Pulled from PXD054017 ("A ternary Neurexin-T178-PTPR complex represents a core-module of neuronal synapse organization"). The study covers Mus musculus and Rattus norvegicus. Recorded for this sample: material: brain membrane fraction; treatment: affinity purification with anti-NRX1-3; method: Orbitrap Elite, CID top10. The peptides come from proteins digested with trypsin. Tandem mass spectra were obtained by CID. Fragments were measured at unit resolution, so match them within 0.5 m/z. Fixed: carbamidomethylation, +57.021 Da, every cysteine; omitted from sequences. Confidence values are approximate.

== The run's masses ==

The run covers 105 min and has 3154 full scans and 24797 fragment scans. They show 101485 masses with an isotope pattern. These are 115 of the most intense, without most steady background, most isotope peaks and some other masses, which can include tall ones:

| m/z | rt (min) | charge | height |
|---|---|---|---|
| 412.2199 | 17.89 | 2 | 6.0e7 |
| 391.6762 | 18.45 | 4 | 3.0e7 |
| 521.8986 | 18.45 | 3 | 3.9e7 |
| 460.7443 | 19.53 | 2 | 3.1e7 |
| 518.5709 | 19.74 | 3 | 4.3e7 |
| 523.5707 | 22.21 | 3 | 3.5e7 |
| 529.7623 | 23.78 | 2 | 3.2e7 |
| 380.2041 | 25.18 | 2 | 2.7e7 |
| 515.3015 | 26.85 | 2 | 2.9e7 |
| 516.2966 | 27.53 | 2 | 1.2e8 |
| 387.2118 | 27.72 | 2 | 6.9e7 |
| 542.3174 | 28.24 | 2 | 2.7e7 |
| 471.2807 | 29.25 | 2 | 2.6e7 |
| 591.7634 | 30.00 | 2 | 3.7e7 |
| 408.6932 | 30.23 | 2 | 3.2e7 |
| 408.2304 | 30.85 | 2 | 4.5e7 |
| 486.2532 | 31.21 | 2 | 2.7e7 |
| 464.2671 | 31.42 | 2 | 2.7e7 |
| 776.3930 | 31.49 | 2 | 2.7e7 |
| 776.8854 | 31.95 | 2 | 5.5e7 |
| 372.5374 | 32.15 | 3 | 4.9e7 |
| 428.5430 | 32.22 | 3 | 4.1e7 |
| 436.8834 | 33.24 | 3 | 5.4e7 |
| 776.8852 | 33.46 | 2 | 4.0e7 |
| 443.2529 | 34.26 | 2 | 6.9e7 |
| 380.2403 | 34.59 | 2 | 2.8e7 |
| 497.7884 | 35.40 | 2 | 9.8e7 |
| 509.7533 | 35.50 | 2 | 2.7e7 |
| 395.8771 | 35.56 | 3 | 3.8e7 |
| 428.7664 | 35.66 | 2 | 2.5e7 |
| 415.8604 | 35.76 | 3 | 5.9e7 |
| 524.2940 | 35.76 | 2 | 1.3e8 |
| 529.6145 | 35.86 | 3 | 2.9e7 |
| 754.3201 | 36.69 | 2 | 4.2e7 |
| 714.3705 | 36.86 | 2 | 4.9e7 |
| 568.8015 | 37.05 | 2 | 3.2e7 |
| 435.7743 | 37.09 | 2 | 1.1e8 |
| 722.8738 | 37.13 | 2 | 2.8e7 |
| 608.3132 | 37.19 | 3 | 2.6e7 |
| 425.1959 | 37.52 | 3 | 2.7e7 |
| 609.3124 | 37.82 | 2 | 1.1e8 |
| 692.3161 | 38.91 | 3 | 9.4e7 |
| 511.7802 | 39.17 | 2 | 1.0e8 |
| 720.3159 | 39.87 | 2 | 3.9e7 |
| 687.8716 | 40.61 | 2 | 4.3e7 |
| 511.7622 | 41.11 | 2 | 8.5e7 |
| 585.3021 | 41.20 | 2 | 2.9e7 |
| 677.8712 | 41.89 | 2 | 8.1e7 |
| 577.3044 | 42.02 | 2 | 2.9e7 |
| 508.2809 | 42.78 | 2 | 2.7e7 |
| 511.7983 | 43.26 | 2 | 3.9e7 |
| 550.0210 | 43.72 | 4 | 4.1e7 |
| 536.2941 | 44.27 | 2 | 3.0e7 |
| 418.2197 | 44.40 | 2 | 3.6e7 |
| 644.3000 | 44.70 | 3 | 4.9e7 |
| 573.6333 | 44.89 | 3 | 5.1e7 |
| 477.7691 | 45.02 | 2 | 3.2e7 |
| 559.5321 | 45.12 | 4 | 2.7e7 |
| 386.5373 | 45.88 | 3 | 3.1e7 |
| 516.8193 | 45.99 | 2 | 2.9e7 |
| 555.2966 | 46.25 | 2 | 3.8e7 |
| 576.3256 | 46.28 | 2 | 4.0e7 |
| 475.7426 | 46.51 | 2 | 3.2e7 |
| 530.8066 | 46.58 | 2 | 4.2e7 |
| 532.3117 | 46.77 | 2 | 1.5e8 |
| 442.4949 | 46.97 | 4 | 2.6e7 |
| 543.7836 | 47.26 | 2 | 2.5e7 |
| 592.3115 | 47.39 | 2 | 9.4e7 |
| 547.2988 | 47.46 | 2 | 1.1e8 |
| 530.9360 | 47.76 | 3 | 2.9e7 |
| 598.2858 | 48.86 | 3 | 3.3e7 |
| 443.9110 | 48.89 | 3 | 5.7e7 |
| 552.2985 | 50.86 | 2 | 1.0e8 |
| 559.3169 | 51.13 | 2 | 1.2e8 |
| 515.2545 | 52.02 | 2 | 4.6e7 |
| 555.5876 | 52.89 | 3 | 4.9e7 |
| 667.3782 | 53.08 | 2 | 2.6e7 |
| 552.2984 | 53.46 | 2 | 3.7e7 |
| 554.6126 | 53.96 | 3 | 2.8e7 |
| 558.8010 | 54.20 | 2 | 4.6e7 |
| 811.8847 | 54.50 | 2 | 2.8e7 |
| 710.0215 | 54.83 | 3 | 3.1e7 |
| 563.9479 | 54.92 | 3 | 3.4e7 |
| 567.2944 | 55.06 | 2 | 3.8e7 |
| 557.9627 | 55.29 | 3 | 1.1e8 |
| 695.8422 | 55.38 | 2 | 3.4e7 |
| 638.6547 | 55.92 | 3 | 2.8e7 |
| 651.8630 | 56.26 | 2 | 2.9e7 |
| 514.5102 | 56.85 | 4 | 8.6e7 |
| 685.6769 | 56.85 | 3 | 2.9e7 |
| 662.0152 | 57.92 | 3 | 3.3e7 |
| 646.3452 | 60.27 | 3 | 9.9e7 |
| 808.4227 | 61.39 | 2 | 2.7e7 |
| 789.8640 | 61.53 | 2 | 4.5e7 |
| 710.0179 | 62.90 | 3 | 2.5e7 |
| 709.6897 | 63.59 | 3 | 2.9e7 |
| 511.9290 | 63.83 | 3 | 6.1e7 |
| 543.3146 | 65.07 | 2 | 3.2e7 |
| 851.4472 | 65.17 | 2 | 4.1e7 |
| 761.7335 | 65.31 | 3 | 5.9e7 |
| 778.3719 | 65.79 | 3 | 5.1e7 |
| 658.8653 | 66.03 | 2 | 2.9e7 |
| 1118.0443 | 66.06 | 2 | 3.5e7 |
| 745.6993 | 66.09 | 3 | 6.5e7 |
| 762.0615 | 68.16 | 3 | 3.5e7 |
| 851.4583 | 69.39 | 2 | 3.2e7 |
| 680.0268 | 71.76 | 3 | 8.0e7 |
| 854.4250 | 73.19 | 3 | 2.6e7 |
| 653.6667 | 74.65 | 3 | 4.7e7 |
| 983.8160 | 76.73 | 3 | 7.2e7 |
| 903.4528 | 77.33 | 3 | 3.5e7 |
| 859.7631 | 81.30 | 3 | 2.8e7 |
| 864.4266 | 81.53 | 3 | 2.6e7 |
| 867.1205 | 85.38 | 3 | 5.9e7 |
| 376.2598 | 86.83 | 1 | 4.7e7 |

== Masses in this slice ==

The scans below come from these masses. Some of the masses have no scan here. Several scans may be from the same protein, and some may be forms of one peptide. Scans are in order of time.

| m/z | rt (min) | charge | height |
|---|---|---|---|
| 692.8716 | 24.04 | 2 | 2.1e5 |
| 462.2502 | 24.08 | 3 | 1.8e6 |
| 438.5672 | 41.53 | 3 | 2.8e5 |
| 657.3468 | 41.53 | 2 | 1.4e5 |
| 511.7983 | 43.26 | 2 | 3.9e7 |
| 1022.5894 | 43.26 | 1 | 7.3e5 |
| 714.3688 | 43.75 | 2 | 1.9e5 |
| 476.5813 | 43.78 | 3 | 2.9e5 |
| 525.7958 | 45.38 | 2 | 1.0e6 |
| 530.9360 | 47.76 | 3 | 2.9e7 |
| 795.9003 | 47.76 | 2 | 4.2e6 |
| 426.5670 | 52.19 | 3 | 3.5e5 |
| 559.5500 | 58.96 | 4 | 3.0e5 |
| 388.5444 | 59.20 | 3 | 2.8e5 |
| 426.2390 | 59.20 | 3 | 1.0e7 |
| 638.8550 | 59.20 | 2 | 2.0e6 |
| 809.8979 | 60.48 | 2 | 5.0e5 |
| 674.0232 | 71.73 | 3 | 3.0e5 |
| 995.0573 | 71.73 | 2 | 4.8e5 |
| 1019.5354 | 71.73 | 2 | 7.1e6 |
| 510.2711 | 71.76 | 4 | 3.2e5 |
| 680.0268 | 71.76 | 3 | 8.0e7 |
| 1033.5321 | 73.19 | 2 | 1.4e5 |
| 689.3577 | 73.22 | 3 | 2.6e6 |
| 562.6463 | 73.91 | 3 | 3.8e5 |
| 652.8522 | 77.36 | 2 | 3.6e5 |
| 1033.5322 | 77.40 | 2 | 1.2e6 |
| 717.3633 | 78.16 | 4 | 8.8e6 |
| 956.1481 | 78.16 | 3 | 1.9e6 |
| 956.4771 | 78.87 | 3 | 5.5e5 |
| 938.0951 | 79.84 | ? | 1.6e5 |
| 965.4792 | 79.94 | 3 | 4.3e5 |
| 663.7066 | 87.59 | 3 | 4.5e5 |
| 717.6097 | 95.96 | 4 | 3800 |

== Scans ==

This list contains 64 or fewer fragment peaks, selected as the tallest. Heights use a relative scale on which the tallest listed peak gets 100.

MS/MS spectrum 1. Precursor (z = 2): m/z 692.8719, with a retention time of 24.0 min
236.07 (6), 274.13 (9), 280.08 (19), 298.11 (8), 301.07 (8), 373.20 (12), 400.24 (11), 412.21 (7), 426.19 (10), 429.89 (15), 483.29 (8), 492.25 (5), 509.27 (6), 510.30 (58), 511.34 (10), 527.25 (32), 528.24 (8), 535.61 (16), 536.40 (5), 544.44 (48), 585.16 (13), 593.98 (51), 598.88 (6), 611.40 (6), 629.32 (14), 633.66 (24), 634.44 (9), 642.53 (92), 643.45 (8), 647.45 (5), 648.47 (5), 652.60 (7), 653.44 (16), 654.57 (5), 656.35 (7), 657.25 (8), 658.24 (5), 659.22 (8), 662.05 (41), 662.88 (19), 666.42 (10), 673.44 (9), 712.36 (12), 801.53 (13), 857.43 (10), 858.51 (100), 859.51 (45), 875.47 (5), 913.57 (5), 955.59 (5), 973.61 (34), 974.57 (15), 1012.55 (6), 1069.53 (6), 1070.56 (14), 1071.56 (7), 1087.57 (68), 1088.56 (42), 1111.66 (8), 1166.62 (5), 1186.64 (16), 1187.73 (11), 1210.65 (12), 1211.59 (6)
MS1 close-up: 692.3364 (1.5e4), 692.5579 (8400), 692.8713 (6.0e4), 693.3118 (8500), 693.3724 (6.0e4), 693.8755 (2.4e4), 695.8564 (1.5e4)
Interpreted peaks: 858.51 is y7+, 642.53 is y11++, 1087.57 is y9+, 510.30 is y4+, 593.98 is y10++, 544.44 is y9++, 859.51 is y7+ iso1, 1088.56 is y9+ iso1, 973.61 is y8+, 527.25 is b5+, 280.08 is b3-H2O+, 1186.64 is y10+, 429.89 is y7++, 974.57 is y8+ iso1, 1070.56 is y9-NH3+, 801.53 is y6+, 373.20 is y3+, 712.36 is b7+, 1210.65 is b11+, 1187.73 is y10+ iso1, 857.43 is b8-H2O+, 511.34 is y4+ iso1, 274.13 is y2+, 673.44 is y5+, 298.11 is b3+, 528.24 is b5+ iso1, 1111.66 is b10+, 412.21 is b4+, 656.35 is y5-NH3+, 1071.56 is y9-NH3+ iso1, 1069.53 is y9-H2O+, 1211.59 is b11+ iso1, 1012.55 is b9+, 509.27 is b5-H2O+, 492.25 is y4-H2O+, 875.47 is b8+, 955.59 is y8-H2O+
Possible peptides: {"TPVNDGKYHVVR": "99%"}
Source protein: Neurexin-3 (Nrxn3, Q6P9K9)

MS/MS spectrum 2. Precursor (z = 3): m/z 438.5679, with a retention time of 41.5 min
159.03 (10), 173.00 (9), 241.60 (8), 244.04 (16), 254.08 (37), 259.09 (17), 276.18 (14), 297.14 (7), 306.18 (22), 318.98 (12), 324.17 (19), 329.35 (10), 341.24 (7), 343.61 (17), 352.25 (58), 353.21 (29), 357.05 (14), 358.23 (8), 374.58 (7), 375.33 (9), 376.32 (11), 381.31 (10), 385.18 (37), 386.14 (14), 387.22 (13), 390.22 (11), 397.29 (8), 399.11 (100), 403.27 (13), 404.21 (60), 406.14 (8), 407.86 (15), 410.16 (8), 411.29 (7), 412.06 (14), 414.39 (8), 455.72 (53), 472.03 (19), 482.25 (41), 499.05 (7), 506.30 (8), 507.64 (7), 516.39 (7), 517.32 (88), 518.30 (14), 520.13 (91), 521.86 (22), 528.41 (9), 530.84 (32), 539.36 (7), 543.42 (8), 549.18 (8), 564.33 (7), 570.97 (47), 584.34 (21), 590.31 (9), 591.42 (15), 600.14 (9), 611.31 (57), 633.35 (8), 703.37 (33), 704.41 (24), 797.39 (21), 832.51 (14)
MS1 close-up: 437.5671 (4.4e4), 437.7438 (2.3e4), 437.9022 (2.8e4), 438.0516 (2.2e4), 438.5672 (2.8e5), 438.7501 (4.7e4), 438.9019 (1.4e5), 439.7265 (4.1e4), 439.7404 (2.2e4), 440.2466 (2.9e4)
Interpreted peaks: 399.11 is b6++, 520.13 is b8++, 517.32 is y4+, 404.21 is y3+, 352.25 is y5++, 611.31 is b5+, 455.72 is b7++, 482.25 is b4+, 254.08 is b2+, 703.37 is y5+, 530.84 is y8++, 306.18 is b5++, 584.34 is b9++, 797.39 is b6+, 259.09 is y2-NH3+ or y4++, 276.18 is y2+, 518.30 is y4+ iso1, 832.51 is y6+, 390.22 is b6-H2O++, 159.03 is immonium W, 241.60 is b4++, 297.14 is b5-H2O++
Possible peptides: {"RPVEEWLQEK": "99%"}
Source protein: Neurexin-3 (Nrxn3, Q6P9K9)

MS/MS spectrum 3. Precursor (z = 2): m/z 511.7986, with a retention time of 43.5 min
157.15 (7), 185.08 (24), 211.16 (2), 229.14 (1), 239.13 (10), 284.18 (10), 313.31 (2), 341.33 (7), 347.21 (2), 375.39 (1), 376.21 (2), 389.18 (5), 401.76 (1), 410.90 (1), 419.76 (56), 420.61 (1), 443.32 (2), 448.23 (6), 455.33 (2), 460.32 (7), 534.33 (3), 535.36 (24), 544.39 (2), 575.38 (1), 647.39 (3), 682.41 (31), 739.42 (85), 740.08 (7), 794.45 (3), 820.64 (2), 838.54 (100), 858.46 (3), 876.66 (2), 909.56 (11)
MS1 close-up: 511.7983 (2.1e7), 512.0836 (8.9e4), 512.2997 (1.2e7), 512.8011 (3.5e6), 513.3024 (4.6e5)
Interpreted peaks: 838.54 is y8+, 739.42 is y7+, 419.76 is y8++, 682.41 is y6+, 535.36 is y5+, 185.08 is b2+, 909.56 is y9+, 284.18 is b3+, 157.15 is a2+, 341.33 is b4+, 460.32 is a5+, 448.23 is y4+, 858.46 is b9-H2O+, 347.21 is y3+, 876.66 is b9+, 313.31 is a4+, 820.64 is y8-H2O+, 455.33 is y9++, 575.38 is b6+
Possible peptides: {"LAVGFSTTVK": "99%"}
Source protein: Neurexin-3 (Nrxn3, Q6P9K9)

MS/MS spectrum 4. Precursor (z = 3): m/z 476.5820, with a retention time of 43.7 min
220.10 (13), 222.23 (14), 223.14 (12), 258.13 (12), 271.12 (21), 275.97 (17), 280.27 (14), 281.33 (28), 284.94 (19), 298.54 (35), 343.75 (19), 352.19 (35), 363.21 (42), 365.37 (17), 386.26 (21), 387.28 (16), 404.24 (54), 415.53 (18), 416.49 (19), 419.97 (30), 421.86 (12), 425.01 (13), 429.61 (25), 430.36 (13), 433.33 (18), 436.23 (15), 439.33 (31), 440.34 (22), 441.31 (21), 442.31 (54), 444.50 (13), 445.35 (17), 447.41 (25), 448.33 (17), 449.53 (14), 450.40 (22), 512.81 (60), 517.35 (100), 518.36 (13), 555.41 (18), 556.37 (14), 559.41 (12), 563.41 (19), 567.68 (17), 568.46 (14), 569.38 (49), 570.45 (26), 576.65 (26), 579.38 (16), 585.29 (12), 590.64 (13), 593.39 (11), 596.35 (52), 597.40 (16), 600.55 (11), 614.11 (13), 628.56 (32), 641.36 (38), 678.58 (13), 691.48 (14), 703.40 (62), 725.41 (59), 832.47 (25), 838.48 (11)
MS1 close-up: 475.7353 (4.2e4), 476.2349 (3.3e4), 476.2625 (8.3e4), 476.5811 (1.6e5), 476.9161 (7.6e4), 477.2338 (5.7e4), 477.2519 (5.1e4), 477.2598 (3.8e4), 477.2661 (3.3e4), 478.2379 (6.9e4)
Compared with scan 2, this peptide measures about 114.04 Da heavier. Shared peaks include scan 2's y3+, y4+, y5+, y5++ and y6+. Moved by the same mass, divided by the ion's charge: that scan's b4+ to 596.35 (b5+ here), b4++ to 298.54 (b5++ here), b5+ to 725.41 (b6+ here), b5++ to 363.21 (b6++ here), b7++ to 512.81 (b8++ here).
Interpreted peaks: 517.35 is y4+, 703.40 is y5+, 512.81 is b8++, 725.41 is b6+, 404.24 is y3+, 596.35 is b5+, 363.21 is b6++, 641.36 is b10++, 298.54 is b5++, 352.19 is y5++, 832.47 is y6+, 271.12 is b2+, 386.26 is y3-H2O+, 579.38 is y9++, 597.40 is b5+ iso1, 518.36 is y4+ iso1, 258.13 is y2-H2O+
Possible peptides: {"NRPVEEWLQEK": "99%"}
Source protein: Neurexin-3 (Nrxn3, Q6P9K9)

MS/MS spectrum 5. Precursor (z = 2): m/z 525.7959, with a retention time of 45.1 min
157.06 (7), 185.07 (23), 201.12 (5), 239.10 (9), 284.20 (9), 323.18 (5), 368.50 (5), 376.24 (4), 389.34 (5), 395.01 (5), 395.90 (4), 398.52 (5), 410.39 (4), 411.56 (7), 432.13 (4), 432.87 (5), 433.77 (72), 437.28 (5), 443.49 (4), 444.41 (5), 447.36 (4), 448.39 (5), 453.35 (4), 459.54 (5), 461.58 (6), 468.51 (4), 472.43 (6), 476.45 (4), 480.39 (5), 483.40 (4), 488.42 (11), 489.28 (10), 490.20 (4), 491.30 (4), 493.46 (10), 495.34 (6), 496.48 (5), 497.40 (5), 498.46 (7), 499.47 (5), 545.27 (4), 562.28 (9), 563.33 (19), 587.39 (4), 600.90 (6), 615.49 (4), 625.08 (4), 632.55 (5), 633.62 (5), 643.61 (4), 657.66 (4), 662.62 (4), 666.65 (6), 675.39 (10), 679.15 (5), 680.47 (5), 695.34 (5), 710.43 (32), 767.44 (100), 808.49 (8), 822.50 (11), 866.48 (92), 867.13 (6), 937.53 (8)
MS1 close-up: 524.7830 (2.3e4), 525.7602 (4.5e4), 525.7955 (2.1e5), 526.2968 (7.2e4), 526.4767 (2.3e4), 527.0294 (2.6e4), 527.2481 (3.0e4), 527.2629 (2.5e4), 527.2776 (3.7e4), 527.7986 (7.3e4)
Relative to scan 3, the neutral mass is about 27.99 Da heavier. Recurring here: scan 3's b2+, b3+ and y4+. Moved by the same mass, divided by the ion's charge: scan 3's y5+ to 563.33, y6+ to 710.43, y7+ to 767.44, y8+ to 866.48, y8++ to 433.77.
Interpreted peaks: 767.44 is y7+, 866.48 is y8+, 433.77 is y8++, 710.43 is y6+, 185.07 is b2+, 563.33 is y5+, 488.42 is b5+, 284.20 is b3+, 937.53 is y9+, 157.06 is a2+, 323.18 is b4-H2O+, 448.39 is y4+, 545.27 is y5-H2O+
Possible peptides: {"LAVGFS[Formyl]TTVK": "55%", "LAVGFST[Formyl]TVK": "15%", "LAVGFSTT[Formyl]VK": "15%"}
Source protein: Neurexin-3 (Nrxn3, Q6P9K9)

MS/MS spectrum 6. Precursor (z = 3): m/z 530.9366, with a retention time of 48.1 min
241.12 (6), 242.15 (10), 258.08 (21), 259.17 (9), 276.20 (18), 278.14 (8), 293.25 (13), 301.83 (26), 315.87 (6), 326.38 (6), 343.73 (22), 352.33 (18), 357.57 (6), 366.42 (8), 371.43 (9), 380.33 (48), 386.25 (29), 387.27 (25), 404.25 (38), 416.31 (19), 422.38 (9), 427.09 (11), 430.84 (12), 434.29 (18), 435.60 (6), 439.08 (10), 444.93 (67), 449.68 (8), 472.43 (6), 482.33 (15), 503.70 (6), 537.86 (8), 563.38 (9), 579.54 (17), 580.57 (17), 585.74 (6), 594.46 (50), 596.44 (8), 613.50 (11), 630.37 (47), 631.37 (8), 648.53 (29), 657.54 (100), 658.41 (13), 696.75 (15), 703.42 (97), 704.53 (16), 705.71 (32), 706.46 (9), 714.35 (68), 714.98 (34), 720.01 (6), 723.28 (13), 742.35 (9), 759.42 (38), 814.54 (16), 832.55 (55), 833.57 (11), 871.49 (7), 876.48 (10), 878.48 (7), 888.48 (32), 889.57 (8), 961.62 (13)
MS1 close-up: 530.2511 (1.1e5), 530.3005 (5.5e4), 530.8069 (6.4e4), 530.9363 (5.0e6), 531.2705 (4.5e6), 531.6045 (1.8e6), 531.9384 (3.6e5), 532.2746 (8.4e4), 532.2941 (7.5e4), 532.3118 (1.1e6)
Relative to scan 4, this peptide measures about 163.06 Da heavier. The peaks in common include scan 4's y3+, y5+, y5++, y6+ and y9++. Moved by the same mass, divided by the ion's charge: scan 4's b2+ to 434.29 (b3+ here), b5+ to 759.42 (b6+ here), b5++ to 380.33 (b6++ here), b6+ to 888.48 (b7+ here), b6++ to 444.93 (b7++ here).
Interpreted peaks: 657.54 is y10++, 703.42 is y5+, 714.35 is y11++, 444.93 is b7++, 832.55 is y6+, 594.46 is b9++, 380.33 is b6++, 630.37 is b5+, 759.42 is b6+, 404.25 is y3+, 888.48 is b7+, 386.25 is y3-H2O+, 648.53 is y10-H2O++, 352.33 is y5++, 434.29 is b3+, 276.20 is y2+, 579.54 is y9++, 704.53 is y5+ iso1, 961.62 is y7+, 833.57 is y6+ iso1, 371.43 is b6-H2O++, 537.86 is b8++, 278.14 is b2+, 889.57 is b7+ iso1, 631.37 is b5+ iso1, 871.49 is b7-NH3+, 315.87 is b5++, 472.43 is y7-H2O++
Possible peptides: {"YNRPVEEWLQEK": "99%"}
Source protein: Neurexin-3 (Nrxn3, Q6P9K9)

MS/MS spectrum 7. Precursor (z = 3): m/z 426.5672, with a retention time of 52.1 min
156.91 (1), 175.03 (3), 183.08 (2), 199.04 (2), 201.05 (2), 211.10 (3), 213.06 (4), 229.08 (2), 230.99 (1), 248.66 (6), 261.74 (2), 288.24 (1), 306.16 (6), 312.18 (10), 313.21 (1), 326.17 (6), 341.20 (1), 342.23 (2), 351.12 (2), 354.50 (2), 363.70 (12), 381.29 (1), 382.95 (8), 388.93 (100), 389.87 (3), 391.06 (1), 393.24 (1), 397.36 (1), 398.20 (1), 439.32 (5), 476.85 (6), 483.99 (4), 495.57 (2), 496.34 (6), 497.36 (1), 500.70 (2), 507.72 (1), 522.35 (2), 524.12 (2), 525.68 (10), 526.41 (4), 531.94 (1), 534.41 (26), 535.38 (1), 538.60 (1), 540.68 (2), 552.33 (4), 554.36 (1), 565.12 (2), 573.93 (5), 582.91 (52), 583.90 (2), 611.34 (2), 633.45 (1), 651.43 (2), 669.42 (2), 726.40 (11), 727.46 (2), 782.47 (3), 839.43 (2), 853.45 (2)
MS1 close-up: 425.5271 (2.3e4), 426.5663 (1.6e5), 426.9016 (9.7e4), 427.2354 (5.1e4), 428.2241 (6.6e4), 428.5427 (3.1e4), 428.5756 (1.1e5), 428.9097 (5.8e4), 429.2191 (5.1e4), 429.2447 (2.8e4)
Interpreted peaks: 388.93 is y10+++, 582.91 is y10++, 534.41 is y9++, 363.70 is y6++, 726.40 is y6+, 525.68 is y9-NH3++ or y9-H2O++, 312.18 is y2+, 326.17 is b3+, 476.85 is y8++, 496.34 is y4+, 248.66 is y4++, 306.16 is y5++, 439.32 is b4+, 483.99 is b9++, 211.10 is b2+, 175.03 is y1+, 782.47 is b7+, 183.08 is a2+, 727.46 is y6+ iso1, 839.43 is y7+, 611.34 is y5+, 497.36 is y4+ iso1
Possible peptides: {"LPDLIN[Deamidated]DALHR": "99%"}
Source protein: Neurexin-3 (Nrxn3, Q6P9K9)

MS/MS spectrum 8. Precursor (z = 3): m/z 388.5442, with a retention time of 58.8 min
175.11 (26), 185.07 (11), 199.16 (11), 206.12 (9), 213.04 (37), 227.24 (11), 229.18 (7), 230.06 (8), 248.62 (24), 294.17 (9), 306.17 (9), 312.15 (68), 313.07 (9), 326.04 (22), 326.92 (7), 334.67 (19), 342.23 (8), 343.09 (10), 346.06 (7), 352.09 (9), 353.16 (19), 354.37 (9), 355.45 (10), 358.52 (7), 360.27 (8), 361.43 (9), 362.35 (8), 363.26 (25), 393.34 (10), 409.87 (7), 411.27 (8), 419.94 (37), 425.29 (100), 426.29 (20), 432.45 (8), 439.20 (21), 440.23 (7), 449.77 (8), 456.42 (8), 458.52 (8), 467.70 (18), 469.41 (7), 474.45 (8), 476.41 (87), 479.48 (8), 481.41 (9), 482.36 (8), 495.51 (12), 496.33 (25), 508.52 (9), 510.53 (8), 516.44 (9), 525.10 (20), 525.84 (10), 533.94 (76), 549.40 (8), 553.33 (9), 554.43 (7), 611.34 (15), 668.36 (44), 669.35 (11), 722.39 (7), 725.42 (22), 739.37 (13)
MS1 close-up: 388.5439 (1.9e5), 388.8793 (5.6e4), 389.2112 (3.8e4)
Against scan 7, the neutral mass is about 114.07 Da lighter. Shared peaks include that scan's y2+, y4+, y4++, y5+, y5++, y6++, y8++ and y9++. Moved by the same mass: scan 7's b7+ to 668.36 (b6+ here), y7+ to 725.42 (y6+ here).
Interpreted peaks: 425.29 is y3+, 476.41 is y8++, 533.94 is y9++, 312.15 is y2+, 668.36 is b6+, 419.94 is y7++, 213.04 is b2+, 175.11 is y1+, 363.26 is y6++, 496.33 is y4+, 248.62 is y4++, 725.42 is y6+, 439.20 is b4+, 426.29 is y3+ iso1, 334.67 is b6++, 611.34 is y5+, 739.37 is b7+, 495.51 is b9++, 185.07 is a2+, 669.35 is b6+ iso1, 553.33 is b5+, 294.17 is y2-H2O+, 306.17 is y5++, 440.23 is b4+ iso1, 722.39 is b7-NH3+
Possible peptides: {"PDLINDALHR": "99%"}
Source protein: Neurexin-3 (Nrxn3, Q6P9K9)

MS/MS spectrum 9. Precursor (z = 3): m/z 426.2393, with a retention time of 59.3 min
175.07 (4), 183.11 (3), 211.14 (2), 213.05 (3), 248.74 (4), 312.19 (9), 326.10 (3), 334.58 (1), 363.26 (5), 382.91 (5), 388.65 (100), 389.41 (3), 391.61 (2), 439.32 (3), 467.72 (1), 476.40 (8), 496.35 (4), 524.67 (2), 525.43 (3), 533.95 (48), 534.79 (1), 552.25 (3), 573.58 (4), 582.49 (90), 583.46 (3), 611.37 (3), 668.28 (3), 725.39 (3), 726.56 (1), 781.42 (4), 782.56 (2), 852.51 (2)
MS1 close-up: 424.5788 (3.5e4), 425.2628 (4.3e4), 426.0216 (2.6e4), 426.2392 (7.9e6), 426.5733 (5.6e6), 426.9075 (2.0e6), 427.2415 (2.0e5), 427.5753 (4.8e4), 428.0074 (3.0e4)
Against scan 7, this peptide measures about 0.98 Da lighter. Recurring here: that scan's y4+, y4++, y5+, y6++, y8++, y9++, y10++ and y10+++.
Interpreted peaks: 388.65 is y10+++, 582.49 is y10++, 533.95 is y9++, 312.19 is y2+, 476.40 is y8++, 363.26 is y6++, 496.35 is y4+, 781.42 is b7+, 248.74 is y4++, 175.07 is y1+, 326.10 is b3+, 552.25 is b5+, 725.39 is y6+, 611.37 is y5+, 439.32 is b4+, 213.05 is y3++, 183.11 is a2+, 782.56 is b7+ iso1, 211.14 is b2+, 852.51 is b8+, 726.56 is y6+ iso1
Possible peptides: {"LPDLINDALHR": "99%"}
Source protein: Neurexin-3 (Nrxn3, Q6P9K9)

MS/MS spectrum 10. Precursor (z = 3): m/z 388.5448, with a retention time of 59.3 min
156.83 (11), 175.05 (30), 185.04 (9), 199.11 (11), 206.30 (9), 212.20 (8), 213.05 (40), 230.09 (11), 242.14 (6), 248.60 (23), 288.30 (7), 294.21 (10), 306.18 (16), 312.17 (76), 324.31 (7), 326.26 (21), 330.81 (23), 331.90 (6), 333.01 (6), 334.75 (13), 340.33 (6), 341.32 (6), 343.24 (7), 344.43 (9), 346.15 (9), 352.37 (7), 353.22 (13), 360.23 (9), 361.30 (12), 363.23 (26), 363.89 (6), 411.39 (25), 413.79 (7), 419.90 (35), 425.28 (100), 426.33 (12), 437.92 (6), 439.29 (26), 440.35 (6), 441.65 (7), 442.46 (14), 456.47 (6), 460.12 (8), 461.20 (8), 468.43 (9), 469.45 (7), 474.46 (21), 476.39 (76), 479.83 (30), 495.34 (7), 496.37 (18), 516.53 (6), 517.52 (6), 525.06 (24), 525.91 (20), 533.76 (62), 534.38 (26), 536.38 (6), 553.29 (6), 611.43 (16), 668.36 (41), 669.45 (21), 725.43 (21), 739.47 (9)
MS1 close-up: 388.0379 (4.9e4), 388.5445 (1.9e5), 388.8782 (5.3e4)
Same precursor as scan 8. The peaks in common include that scan's y4+, y5+, y5++, y6+, y6++, y7++, y8++ and y9++.
Interpreted peaks: 425.28 is y3+, 312.17 is y2+, 476.39 is y8++, 533.76 is y9++, 668.36 is b6+, 213.05 is b2+, 419.90 is y7++, 175.05 is y1+, 439.29 is b4+, 363.23 is y6++, 669.45 is b6+ iso1, 326.26 is b3+, 725.43 is y6+, 496.37 is y4+, 306.18 is y5++, 611.43 is y5+, 334.75 is b6++, 361.30 is b7-H2O++, 426.33 is y3+ iso1, 156.83 is y2++, 294.21 is y2-H2O+, 739.47 is b7+, 185.04 is a2+, 495.34 is b9++, 553.29 is b5+, 440.35 is b4+ iso1
Possible peptides: {"PDLINDALHR": "99%"}
Source protein: Neurexin-3 (Nrxn3, Q6P9K9)

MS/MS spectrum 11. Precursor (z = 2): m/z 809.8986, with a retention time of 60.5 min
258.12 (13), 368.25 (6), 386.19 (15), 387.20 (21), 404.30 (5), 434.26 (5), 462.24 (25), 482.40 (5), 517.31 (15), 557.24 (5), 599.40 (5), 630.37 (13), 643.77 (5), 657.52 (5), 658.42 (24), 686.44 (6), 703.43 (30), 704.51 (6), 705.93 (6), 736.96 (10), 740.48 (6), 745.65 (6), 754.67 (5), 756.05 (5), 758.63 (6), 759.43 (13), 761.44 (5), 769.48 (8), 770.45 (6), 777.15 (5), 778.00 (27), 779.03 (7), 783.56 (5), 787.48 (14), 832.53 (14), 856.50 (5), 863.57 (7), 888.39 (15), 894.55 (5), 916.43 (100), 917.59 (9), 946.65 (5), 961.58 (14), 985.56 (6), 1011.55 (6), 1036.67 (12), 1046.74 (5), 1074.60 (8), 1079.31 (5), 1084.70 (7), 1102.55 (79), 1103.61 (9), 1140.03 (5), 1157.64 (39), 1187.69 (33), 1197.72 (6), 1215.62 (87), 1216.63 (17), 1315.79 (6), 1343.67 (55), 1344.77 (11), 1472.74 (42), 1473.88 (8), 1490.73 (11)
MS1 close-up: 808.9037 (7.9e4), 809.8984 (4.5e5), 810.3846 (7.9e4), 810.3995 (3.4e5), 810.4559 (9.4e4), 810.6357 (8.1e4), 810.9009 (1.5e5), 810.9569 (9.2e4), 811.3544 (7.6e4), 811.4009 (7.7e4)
Relative to scan 6, the neutral mass is about 27.99 Da heavier. Recurring here: that scan's y3+, y5+, y6+, y7+ and y10++. Shifted by that mass: that scan's b3+ to 462.24, b5+ to 658.42, b6+ to 787.48, b7+ to 916.43.
Interpreted peaks: 916.43 is b7+, 1215.62 is b9+, 1102.55 is b8+, 1343.67 is b10+, 1472.74 is b11+, 1157.64 is y9+, 703.43 is y5+, 462.24 is b3+, 658.42 is b5+, 387.20 is y3-NH3+, 1216.63 is b9+ iso1, 517.31 is y4+, 386.19 is y3-H2O+, 832.53 is y6+, 961.58 is y7+, 787.48 is b6+, 630.37 is a5+, 759.43 is a6+, 258.12 is y2-H2O+, 1344.77 is b10+ iso1, 736.96 is b11++, 1103.61 is b8+ iso1, 917.59 is b7+ iso1, 1074.60 is a8+, 1473.88 is b11+ iso1, 769.48 is b6-H2O+, 1315.79 is a10+, 686.44 is y5-NH3+, 704.51 is y5+ iso1, 1197.72 is b9-H2O+, 404.30 is y3+, 657.52 is y10++, 434.26 is a3+
Possible peptides: {"[Formyl]-YNRPVEEWLQEK": "90%"}
Source protein: Neurexin-3 (Nrxn3, Q6P9K9)

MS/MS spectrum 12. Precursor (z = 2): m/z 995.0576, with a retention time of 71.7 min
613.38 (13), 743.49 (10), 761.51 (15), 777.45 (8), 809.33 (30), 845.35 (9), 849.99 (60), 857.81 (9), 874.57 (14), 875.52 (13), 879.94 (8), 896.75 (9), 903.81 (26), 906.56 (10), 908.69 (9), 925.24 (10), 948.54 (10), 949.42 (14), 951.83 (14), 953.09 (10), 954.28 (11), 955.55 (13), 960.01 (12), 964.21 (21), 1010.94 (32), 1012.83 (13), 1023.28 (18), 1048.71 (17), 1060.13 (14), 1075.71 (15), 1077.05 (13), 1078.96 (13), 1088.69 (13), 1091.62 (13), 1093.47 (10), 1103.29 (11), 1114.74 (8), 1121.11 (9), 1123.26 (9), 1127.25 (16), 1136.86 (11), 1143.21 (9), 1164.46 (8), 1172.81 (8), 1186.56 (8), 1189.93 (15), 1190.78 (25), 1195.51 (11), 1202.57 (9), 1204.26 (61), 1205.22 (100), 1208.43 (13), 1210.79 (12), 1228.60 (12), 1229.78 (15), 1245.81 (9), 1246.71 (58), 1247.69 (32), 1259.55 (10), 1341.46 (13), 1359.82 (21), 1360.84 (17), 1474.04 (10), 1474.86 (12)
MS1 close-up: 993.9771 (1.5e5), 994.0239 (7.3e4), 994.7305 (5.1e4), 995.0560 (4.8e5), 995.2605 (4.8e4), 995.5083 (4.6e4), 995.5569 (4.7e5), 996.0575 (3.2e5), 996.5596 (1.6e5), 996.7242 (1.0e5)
Interpreted peaks: 1246.71 is y11+, 1247.69 is y11+ iso1, 1359.82 is y12+, 1360.84 is y12+ iso1, 761.51 is y6+, 874.57 is y7+, 1088.69 is y9+, 613.38 is b6-NH3+, 1210.79 is b12-H2O+, 743.49 is b7+
Possible peptides: {"IGVVFNIGTVDISIKEER": "90%"}
Source protein: Neurexin-3 (Nrxn3, Q6P9K9)

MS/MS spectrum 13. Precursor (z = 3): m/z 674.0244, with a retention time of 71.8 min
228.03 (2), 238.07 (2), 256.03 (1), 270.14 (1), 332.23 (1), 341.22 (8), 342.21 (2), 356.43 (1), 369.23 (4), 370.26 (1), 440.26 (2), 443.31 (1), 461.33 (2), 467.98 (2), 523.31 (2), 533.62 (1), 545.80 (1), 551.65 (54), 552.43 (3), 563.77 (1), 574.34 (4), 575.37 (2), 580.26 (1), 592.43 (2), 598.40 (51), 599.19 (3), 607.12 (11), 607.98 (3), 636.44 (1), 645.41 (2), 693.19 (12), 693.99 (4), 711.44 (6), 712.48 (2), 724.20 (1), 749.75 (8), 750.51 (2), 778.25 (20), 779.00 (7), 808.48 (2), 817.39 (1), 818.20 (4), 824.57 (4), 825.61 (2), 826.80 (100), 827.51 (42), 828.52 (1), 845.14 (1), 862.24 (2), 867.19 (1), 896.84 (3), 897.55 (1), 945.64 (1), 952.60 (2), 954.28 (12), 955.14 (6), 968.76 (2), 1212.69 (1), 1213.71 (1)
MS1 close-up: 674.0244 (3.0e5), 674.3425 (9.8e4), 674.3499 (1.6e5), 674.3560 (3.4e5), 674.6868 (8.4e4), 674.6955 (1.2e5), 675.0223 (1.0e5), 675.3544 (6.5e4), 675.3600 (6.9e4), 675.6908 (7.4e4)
Interpreted peaks: 826.80 is y15++, 551.65 is y15+++, 778.25 is y14++, 693.19 is y12++, 954.28 is y18++, 607.12 is y10++, 341.22 is a4+, 711.44 is y6+, 369.23 is b4+, 824.57 is y7+, 574.34 is y5+, 461.33 is y4+, 712.48 is y6+ iso1, 825.61 is y7+ iso1, 1212.69 is y10+, 1213.71 is y10+ iso1, 370.26 is b4+ iso1
Possible peptides: {"IDS[Dehydrated]APGLGDFLQLHIEQGK": "50%", "ID[Dehydrated]SAPGLGDFLQLHIEQGK": "35%"}
Source protein: Neurexin-3 (Nrxn3, Q6P9K9)

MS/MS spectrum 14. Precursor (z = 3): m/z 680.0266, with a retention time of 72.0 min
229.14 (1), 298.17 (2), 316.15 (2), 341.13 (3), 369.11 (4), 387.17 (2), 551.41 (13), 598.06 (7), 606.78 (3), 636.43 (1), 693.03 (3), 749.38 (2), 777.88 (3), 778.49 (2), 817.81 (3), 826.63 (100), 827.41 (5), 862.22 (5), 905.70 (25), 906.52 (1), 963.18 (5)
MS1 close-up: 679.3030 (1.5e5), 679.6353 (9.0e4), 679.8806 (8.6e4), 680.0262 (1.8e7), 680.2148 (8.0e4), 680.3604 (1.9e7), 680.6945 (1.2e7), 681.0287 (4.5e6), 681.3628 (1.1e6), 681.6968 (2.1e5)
Interpreted peaks: 826.63 is y15++, 905.70 is y17++, 551.41 is y15+++, 862.22 is y16++, 963.18 is y18++, 369.11 is b4-H2O+, 777.88 is y14++, 693.03 is y12++, 606.78 is y10++, 387.17 is b4+, 316.15 is b3+, 229.14 is b2+
Possible peptides: {"IDSAPGLGDFLQLHIEQGK": "90%"}
Source protein: Neurexin-3 (Nrxn3, Q6P9K9)

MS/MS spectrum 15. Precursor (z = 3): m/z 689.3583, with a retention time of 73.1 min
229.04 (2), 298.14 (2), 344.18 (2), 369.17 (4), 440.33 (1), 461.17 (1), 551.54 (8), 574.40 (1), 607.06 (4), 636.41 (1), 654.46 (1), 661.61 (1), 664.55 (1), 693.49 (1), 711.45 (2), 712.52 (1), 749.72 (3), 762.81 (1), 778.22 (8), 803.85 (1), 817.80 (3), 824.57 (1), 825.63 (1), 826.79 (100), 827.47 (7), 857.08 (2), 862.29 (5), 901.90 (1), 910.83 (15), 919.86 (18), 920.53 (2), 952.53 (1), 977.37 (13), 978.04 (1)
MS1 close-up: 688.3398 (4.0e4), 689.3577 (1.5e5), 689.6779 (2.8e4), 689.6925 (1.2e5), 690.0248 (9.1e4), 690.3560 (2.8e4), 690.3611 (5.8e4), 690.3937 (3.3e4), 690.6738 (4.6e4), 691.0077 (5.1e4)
Relative to scan 14, this peptide measures about 28.00 Da heavier. Recurring here: that scan's y10++, y14++, y15++, y15+++ and y16++. Shifted by that mass, divided by the ion's charge: that scan's y17++ to 919.86, y18++ to 977.37.
Interpreted peaks: 826.79 is y15++, 919.86 is y17++, 910.83 is y17-H2O++ or y17-NH3++, 977.37 is y18++, 778.22 is y14++, 551.54 is y15+++, 862.29 is y16++, 607.06 is y10++, 749.72 is y13++
Possible peptides: {"IDS[Formyl]APGLGDFLQLHIEQGK": "85%", "[Formyl]-IDSAPGLGDFLQLHIEQGK": "5%"}
Source protein: Neurexin-3 (Nrxn3, Q6P9K9)

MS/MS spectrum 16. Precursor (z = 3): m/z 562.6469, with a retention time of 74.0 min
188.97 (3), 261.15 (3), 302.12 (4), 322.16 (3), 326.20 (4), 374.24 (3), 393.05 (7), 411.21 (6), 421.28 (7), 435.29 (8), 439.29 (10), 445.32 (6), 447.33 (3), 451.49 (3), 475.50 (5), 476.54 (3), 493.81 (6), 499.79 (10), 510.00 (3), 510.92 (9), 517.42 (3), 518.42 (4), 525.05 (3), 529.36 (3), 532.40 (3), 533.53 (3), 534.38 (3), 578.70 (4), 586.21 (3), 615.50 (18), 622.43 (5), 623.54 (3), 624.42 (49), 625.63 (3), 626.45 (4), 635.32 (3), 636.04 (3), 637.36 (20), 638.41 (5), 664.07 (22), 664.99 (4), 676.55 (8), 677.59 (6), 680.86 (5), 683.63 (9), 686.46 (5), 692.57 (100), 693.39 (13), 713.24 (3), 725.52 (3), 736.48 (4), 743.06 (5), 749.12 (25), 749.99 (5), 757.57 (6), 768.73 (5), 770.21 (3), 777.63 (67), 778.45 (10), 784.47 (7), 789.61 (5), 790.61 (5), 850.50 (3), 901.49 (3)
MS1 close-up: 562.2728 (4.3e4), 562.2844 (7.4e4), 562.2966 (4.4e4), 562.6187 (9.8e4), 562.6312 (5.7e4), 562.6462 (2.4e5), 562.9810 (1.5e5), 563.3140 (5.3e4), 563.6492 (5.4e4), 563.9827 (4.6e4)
Interpreted peaks: 624.42 is y12++, 615.50 is y12-H2O++, 439.29 is b4+, 421.28 is b4-H2O+, 445.32 is y5+, 757.57 is y8+, 686.46 is y7+, 326.20 is b3+, 374.24 is y4+, 261.15 is y3+, 586.21 is b5+
Possible peptides: {"[Gln->pyro-Glu]-QLTIFNTQAQIAIGGK": "99%"}
Source protein: Neurexin-3 (Nrxn3, Q6P9K9)

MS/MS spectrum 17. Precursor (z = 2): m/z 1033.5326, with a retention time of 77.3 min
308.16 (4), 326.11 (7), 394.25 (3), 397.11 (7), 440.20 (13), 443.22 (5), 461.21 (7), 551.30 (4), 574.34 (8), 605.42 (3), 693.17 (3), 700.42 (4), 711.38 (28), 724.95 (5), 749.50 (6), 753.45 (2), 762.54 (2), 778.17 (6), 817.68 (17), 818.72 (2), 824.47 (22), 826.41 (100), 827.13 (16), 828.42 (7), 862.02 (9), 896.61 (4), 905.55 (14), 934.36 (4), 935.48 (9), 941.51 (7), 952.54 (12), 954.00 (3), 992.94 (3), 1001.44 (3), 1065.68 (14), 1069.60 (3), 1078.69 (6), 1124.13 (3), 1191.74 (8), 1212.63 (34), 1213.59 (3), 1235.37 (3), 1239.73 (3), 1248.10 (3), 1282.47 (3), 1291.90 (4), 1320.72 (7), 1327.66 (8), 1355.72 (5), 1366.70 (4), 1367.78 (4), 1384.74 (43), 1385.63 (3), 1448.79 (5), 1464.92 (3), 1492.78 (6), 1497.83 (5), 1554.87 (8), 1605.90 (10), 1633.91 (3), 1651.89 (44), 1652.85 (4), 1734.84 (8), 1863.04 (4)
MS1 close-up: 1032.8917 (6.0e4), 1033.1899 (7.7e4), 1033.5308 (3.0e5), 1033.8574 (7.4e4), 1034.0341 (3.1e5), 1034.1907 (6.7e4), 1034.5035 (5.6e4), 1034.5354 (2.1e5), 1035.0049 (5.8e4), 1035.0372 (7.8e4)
Same neutral mass as scan 15, in a different charge state, but 4 min later. A modification may sit on another residue here, which would move the fragments between the two sites. The peaks in common include scan 15's y13++, y14++, y15++ and y16++.
Interpreted peaks: 826.41 is y15++, 1651.89 is y15+, 1384.74 is y12+, 1212.63 is y10+, 711.38 is y6+, 824.47 is y7+, 817.68 is y15-H2O++, 905.55 is y17++, 1065.68 is y9+, 952.54 is y8+, 1605.90 is b15+, 862.02 is y16++, 935.48 is y8-NH3+, 574.34 is y5+, 1327.66 is y11+, 1734.84 is b16+, 1554.87 is y14+, 461.21 is y4+, 326.11 is b3-H2O+, 397.11 is b4-H2O+, 1492.78 is b14+, 778.17 is y14++, 749.50 is y13++, 443.22 is y4-H2O+, 1497.83 is y13+, 1355.72 is b13+, 1367.78 is y12-NH3+, 1652.85 is y15+ iso1, 1366.70 is y12-H2O+, 1863.04 is b17+, 551.30 is b6-H2O+, 1633.91 is y15-H2O+, 1213.59 is y10+ iso1, 1385.63 is y12+ iso1, 1001.44 is b10+, 954.00 is y18-H2O++
Possible peptides: {"[Formyl]-IDSAPGLGDFLQLHIEQGK": "80%", "something unlisted": "20%"}
Source protein: Neurexin-3 (Nrxn3, Q6P9K9), if the peptide is right

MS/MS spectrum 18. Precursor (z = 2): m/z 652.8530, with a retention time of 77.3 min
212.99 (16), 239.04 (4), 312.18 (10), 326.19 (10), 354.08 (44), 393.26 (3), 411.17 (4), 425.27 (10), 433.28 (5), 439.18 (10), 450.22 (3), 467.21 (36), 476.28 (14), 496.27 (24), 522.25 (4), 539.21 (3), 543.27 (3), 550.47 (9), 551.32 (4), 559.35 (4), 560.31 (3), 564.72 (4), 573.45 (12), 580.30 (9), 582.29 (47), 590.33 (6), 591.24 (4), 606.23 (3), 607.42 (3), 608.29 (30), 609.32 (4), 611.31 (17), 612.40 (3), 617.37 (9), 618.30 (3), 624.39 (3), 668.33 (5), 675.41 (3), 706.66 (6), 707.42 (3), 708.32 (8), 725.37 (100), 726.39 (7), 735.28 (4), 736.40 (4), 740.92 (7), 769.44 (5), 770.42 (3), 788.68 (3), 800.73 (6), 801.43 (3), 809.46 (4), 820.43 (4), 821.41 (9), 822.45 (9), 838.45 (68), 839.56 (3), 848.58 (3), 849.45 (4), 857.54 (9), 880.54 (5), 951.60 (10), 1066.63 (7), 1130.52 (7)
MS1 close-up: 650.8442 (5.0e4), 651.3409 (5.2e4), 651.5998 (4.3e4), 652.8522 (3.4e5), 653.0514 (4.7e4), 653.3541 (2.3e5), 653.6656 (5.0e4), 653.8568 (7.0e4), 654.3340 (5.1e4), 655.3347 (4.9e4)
Relative to scan 9, the neutral mass is about 28.00 Da heavier. Recurring here: scan 9's y2+, y4+, y5+, y6+, y8++ and y10++. Moved by the same mass: scan 9's b2+ to 239.04, b3+ to 354.08, b4+ to 467.21, b5+ to 580.30, b7+ to 809.46.
Interpreted peaks: 725.37 is y6+, 838.45 is y7+, 582.29 is y10++, 354.08 is b3+, 467.21 is b4+, 496.27 is y4+, 611.31 is y5+, 476.28 is y8++, 573.45 is y10-H2O++, 439.18 is a4+, 312.18 is y2+, 425.27 is y3+, 326.19 is a3+, 951.60 is y8+, 580.30 is b5+, 821.41 is y7-NH3+, 708.32 is y6-NH3+, 1066.63 is y9+, 726.39 is y6+ iso1, 1130.52 is b10+, 880.54 is b8+, 820.43 is y7-H2O+, 809.46 is b7+, 239.04 is b2+, 839.56 is y7+ iso1, 612.40 is y5+ iso1
Possible peptides: {"[Formyl]-LPDLINDALHR": "90%"}
Source protein: Neurexin-3 (Nrxn3, Q6P9K9)

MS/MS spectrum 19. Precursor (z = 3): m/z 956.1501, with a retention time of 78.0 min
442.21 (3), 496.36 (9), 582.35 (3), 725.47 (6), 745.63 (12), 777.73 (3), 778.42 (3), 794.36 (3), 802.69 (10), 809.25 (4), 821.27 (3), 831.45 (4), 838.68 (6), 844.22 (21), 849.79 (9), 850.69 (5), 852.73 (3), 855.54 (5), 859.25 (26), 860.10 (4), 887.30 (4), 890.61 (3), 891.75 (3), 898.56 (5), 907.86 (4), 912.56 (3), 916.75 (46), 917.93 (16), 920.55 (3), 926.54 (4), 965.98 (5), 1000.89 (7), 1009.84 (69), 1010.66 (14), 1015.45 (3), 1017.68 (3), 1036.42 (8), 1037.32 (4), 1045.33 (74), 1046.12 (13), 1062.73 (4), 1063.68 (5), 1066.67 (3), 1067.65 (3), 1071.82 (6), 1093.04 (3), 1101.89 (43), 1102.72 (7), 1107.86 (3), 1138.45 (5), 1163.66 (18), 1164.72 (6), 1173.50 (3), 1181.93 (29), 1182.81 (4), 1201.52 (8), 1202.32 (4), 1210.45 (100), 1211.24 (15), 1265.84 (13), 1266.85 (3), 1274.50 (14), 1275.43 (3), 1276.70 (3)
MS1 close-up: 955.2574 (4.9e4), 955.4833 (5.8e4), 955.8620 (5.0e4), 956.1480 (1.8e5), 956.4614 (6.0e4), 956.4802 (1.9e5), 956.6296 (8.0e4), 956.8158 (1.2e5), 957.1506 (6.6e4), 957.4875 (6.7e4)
Against scan 18, the neutral mass is about 1561.74 Da heavier. Shared peaks include scan 18's y4+, y6+ and y9+.
Interpreted peaks: 1210.45 is y22++, 1045.33 is y19++, 1009.84 is y18++, 916.75 is y16++, 1101.89 is y20++, 1181.93 is y21++, 859.25 is y15++, 1163.66 is y10+, 1274.50 is y23++, 745.63 is y13++, 802.69 is y14++, 496.36 is y4+, 1164.72 is y10+ iso1, 1071.82 is b20++, 725.47 is y6+, 831.45 is b8-H2O+, 1276.70 is y11+, 778.42 is b7+, 1066.67 is y9+
Possible peptides: {"DGFQGCLASVDLNGRLPDLINDALHR": "99%"}
Source protein: Neurexin-3 (Nrxn3, Q6P9K9)

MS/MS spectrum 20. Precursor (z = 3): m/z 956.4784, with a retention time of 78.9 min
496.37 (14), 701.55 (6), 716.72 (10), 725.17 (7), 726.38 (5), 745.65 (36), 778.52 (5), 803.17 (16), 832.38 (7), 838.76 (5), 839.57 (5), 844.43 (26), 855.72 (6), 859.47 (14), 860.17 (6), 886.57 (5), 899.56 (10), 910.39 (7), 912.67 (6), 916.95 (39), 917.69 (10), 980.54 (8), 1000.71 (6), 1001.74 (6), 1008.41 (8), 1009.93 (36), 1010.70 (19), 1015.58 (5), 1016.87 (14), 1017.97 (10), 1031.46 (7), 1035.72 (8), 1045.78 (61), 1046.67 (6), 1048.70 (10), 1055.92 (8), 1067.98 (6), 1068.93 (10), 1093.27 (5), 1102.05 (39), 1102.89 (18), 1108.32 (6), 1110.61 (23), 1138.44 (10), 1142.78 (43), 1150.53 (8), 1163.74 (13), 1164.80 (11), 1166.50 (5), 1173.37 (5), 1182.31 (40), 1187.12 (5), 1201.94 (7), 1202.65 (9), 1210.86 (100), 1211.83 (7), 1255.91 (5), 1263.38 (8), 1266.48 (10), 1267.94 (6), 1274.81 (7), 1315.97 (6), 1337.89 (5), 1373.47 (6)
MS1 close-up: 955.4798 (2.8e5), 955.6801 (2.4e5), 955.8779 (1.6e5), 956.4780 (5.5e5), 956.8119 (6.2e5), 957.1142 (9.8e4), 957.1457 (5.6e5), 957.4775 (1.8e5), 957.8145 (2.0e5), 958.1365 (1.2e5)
Against scan 19, the neutral mass is about 0.98 Da heavier. Recurring here: that scan's y15++, y16++, y18++, y19++, y20++, y21++, y22++ and y23++.
Interpreted peaks: 1210.86 is y22++, 1045.78 is y19++, 1182.31 is y21++, 1102.05 is y20++, 916.95 is y16++, 745.65 is y13++, 1009.93 is y18++, 803.17 is y14++, 859.47 is y15++, 496.37 is y4+, 1163.74 is y10+, 1164.80 is y10+ iso1, 899.56 is y24+++, 1048.70 is y9-H2O+, 1150.53 is b11+, 1274.81 is y23++, 832.38 is b8-NH3+, 1015.58 is b19++, 778.52 is b7+
Possible peptides: {"DGFQGCLASVDLN[Deamidated]GRLPDLINDALHR": "95%"}
Source protein: Neurexin-3 (Nrxn3, Q6P9K9)

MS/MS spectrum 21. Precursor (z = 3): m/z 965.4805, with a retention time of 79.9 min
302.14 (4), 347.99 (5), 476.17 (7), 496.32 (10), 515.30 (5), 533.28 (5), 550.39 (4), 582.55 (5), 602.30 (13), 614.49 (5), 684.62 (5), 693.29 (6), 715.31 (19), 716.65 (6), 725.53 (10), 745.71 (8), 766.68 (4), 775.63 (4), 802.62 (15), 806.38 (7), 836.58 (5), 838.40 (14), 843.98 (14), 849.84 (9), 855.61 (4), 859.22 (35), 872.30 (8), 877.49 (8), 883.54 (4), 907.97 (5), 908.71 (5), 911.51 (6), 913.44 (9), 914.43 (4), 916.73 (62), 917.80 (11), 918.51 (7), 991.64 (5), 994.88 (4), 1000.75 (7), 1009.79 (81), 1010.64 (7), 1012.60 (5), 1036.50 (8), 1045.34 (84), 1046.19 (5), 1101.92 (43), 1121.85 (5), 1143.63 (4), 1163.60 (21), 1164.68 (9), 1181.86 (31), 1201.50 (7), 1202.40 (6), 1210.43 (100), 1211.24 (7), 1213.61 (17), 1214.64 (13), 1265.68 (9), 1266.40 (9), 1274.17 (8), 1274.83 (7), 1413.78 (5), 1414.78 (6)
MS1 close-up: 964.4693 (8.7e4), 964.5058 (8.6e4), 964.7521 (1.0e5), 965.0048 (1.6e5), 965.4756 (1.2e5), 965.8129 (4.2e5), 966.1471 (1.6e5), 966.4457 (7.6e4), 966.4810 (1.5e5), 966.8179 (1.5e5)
Against scan 19, this peptide measures about 27.99 Da heavier. The peaks in common include that scan's y15++, y16++, y18++, y19++, y20++, y21++, y22++ and y23++. Moved by the same mass: scan 19's b7+ to 806.38.
Interpreted peaks: 1210.43 is y22++, 1045.34 is y19++, 1009.79 is y18++, 916.73 is y16++, 1101.92 is y20++, 859.22 is y15++, 1181.86 is y21++, 1163.60 is y10+, 802.62 is y14++, 843.98 is y23-H2O+++, 838.40 is y7+, 496.32 is y4+, 725.53 is y6+, 849.84 is y23+++ or y15-H2O++, 1164.68 is y10+ iso1, 745.71 is y13++, 1036.50 is y19-H2O++ or y19-NH3++, 1274.17 is y23++, 877.49 is b8+, 806.38 is b7+, 476.17 is b4+, 1414.78 is y12-H2O+, 693.29 is b6+, 533.28 is b5+, 347.99 is b3+, 515.30 is b5-H2O+, 582.55 is y10++
Possible peptides: {"[Formyl]-DGFQGCLASVDLNGRLPDLINDALHR": "85%", "something unlisted": "15%"}
Source protein: Neurexin-3 (Nrxn3, Q6P9K9)

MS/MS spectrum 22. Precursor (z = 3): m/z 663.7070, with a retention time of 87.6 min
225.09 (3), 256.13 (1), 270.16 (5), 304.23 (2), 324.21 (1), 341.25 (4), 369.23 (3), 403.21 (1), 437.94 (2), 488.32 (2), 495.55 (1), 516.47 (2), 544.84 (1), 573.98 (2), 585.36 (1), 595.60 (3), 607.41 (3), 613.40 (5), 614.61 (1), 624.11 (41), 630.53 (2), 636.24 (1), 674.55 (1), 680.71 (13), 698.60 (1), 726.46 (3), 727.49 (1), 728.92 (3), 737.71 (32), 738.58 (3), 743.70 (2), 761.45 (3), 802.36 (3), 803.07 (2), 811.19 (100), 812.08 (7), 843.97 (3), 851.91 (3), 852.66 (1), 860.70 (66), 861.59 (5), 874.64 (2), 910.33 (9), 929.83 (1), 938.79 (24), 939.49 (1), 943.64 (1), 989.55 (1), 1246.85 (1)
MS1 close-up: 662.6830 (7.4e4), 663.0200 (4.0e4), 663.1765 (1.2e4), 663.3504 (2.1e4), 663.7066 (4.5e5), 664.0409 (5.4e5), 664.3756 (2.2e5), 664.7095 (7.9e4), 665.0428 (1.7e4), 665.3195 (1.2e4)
Interpreted peaks: 811.19 is y14++, 860.70 is y15++, 624.11 is y11++, 737.71 is y13++, 938.79 is y17++, 680.71 is y12++, 910.33 is y16++, 613.40 is b6-NH3+, 270.16 is b3+, 341.25 is a4+, 843.97 is b16++, 726.46 is b7-NH3+, 595.60 is y10++, 369.23 is b4+, 761.45 is y6+, 437.94 is y7++, 488.32 is a5+, 516.47 is b5+, 727.49 is b7-NH3+ iso1
Possible peptides: {"IGVVFNIGTVDISIKEER": "99%"}
Source protein: Neurexin-3 (Nrxn3, Q6P9K9)

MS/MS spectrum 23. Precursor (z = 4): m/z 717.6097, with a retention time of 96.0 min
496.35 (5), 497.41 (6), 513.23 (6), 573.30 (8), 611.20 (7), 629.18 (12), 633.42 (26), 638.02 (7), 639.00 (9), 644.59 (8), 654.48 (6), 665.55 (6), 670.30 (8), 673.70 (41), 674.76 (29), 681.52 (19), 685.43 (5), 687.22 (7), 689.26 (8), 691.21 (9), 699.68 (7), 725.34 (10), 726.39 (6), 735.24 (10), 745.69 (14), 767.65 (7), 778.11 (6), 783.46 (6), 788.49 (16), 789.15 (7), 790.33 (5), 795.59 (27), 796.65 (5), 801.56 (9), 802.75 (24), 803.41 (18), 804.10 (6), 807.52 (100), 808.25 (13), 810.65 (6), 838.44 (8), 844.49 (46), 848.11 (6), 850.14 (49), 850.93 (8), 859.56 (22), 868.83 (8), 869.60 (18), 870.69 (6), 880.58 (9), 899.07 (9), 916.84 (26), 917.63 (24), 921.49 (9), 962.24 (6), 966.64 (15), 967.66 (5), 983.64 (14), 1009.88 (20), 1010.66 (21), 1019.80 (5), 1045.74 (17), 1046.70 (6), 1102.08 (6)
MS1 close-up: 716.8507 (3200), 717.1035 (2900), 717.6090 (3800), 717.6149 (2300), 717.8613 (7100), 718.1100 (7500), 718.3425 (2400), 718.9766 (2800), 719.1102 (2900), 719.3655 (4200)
The same neutral mass as scan 20, in a different charge state, but 17 min later. Shared peaks include scan 20's y4+, y13++, y14++, y15++, y16++, y18++, y19++ and y20++.
Interpreted peaks: 807.52 is y22+++, 850.14 is y23+++, 673.70 is y18+++, 916.84 is y16++, 859.56 is y15++, 1009.88 is y18++, 803.41 is y14++, 1045.74 is y19++, 966.64 is y17++, 745.69 is y13++, 735.24 is y20+++, 725.34 is y6+, 838.44 is y7+, 611.20 is y5+, 1102.08 is y20++, 726.39 is y6+ iso1, 496.35 is y4+
Possible peptides: {"DGFQGCLASVDLN[Deamidated]GRLPDLINDALHR": "80%", "DGFQGCLASVDLNGRLPDLIN[Deamidated]DALHR": "5%"}
Source protein: Neurexin-3 (Nrxn3, Q6P9K9)

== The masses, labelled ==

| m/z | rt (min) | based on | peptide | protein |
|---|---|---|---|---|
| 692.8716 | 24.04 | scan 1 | TPVNDGKYHVVR | Nrxn3 |
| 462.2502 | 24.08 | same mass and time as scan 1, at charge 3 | TPVNDGKYHVVR | Nrxn3 |
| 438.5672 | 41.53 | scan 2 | RPVEEWLQEK | Nrxn3 |
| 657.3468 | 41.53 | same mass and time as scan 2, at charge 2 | RPVEEWLQEK | Nrxn3 |
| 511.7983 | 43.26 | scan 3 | LAVGFSTTVK | Nrxn3 |
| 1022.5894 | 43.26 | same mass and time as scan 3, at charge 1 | LAVGFSTTVK | Nrxn3 |
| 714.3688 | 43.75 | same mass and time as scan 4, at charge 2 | NRPVEEWLQEK | Nrxn3 |
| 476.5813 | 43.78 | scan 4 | NRPVEEWLQEK | Nrxn3 |
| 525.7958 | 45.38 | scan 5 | LAVGFS[Formyl]TTVK (site uncertain) | Nrxn3 |
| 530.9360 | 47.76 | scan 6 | YNRPVEEWLQEK | Nrxn3 |
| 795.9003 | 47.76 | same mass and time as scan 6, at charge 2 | YNRPVEEWLQEK | Nrxn3 |
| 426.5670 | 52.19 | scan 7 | LPDLIN[Deamidated]DALHR | Nrxn3 |
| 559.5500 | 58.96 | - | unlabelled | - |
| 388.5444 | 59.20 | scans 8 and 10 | PDLINDALHR | Nrxn3 |
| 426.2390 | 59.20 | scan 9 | LPDLINDALHR | Nrxn3 |
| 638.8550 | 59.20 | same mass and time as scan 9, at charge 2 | LPDLINDALHR | Nrxn3 |
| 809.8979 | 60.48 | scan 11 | [Formyl]-YNRPVEEWLQEK | Nrxn3 |
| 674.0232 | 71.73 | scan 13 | IDS[Dehydrated]APGLGDFLQLHIEQGK (site uncertain) | Nrxn3 |
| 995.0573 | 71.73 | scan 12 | IGVVFNIGTVDISIKEER | Nrxn3 |
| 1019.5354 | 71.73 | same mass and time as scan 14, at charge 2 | IDSAPGLGDFLQLHIEQGK | Nrxn3 |
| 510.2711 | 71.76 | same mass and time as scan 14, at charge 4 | IDSAPGLGDFLQLHIEQGK | Nrxn3 |
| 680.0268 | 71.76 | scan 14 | IDSAPGLGDFLQLHIEQGK | Nrxn3 |
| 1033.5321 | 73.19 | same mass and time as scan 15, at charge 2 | IDS[Formyl]APGLGDFLQLHIEQGK (site uncertain) | Nrxn3 |
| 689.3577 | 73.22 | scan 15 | IDS[Formyl]APGLGDFLQLHIEQGK (site uncertain) | Nrxn3 |
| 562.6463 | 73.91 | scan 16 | [Gln->pyro-Glu]-QLTIFNTQAQIAIGGK | Nrxn3 |
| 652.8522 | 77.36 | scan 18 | [Formyl]-LPDLINDALHR | Nrxn3 |
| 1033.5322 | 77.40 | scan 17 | [Formyl]-IDSAPGLGDFLQLHIEQGK (uncertain) | Nrxn3, if the peptide is right |
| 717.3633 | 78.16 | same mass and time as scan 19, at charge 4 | DGFQGCLASVDLNGRLPDLINDALHR | Nrxn3 |
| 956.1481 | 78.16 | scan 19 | DGFQGCLASVDLNGRLPDLINDALHR | Nrxn3 |
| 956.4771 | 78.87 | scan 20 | DGFQGCLASVDLN[Deamidated]GRLPDLINDALHR | Nrxn3 |
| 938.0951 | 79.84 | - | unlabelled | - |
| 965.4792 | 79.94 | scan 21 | [Formyl]-DGFQGCLASVDLNGRLPDLINDALHR | Nrxn3 |
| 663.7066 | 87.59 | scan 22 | IGVVFNIGTVDISIKEER | Nrxn3 |
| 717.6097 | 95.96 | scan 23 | DGFQGCLASVDLN[Deamidated]GRLPDLINDALHR (site uncertain) | Nrxn3 |

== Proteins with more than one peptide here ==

- Scans 1, 2, 3, 4, 5, 6, 7, 8, 9, 10, 11, 12, 13, 14, 15, 16, 18, 19, 20, 21, 22 and 23: 11 peptides of Neurexin-3 (Nrxn3, Q6P9K9). These scans cover residues 1013-1038, 1118-1127, 1134-1182, 1224-1235 and 1238-1253 of its 1571 residues. Scan 17 may belong here too.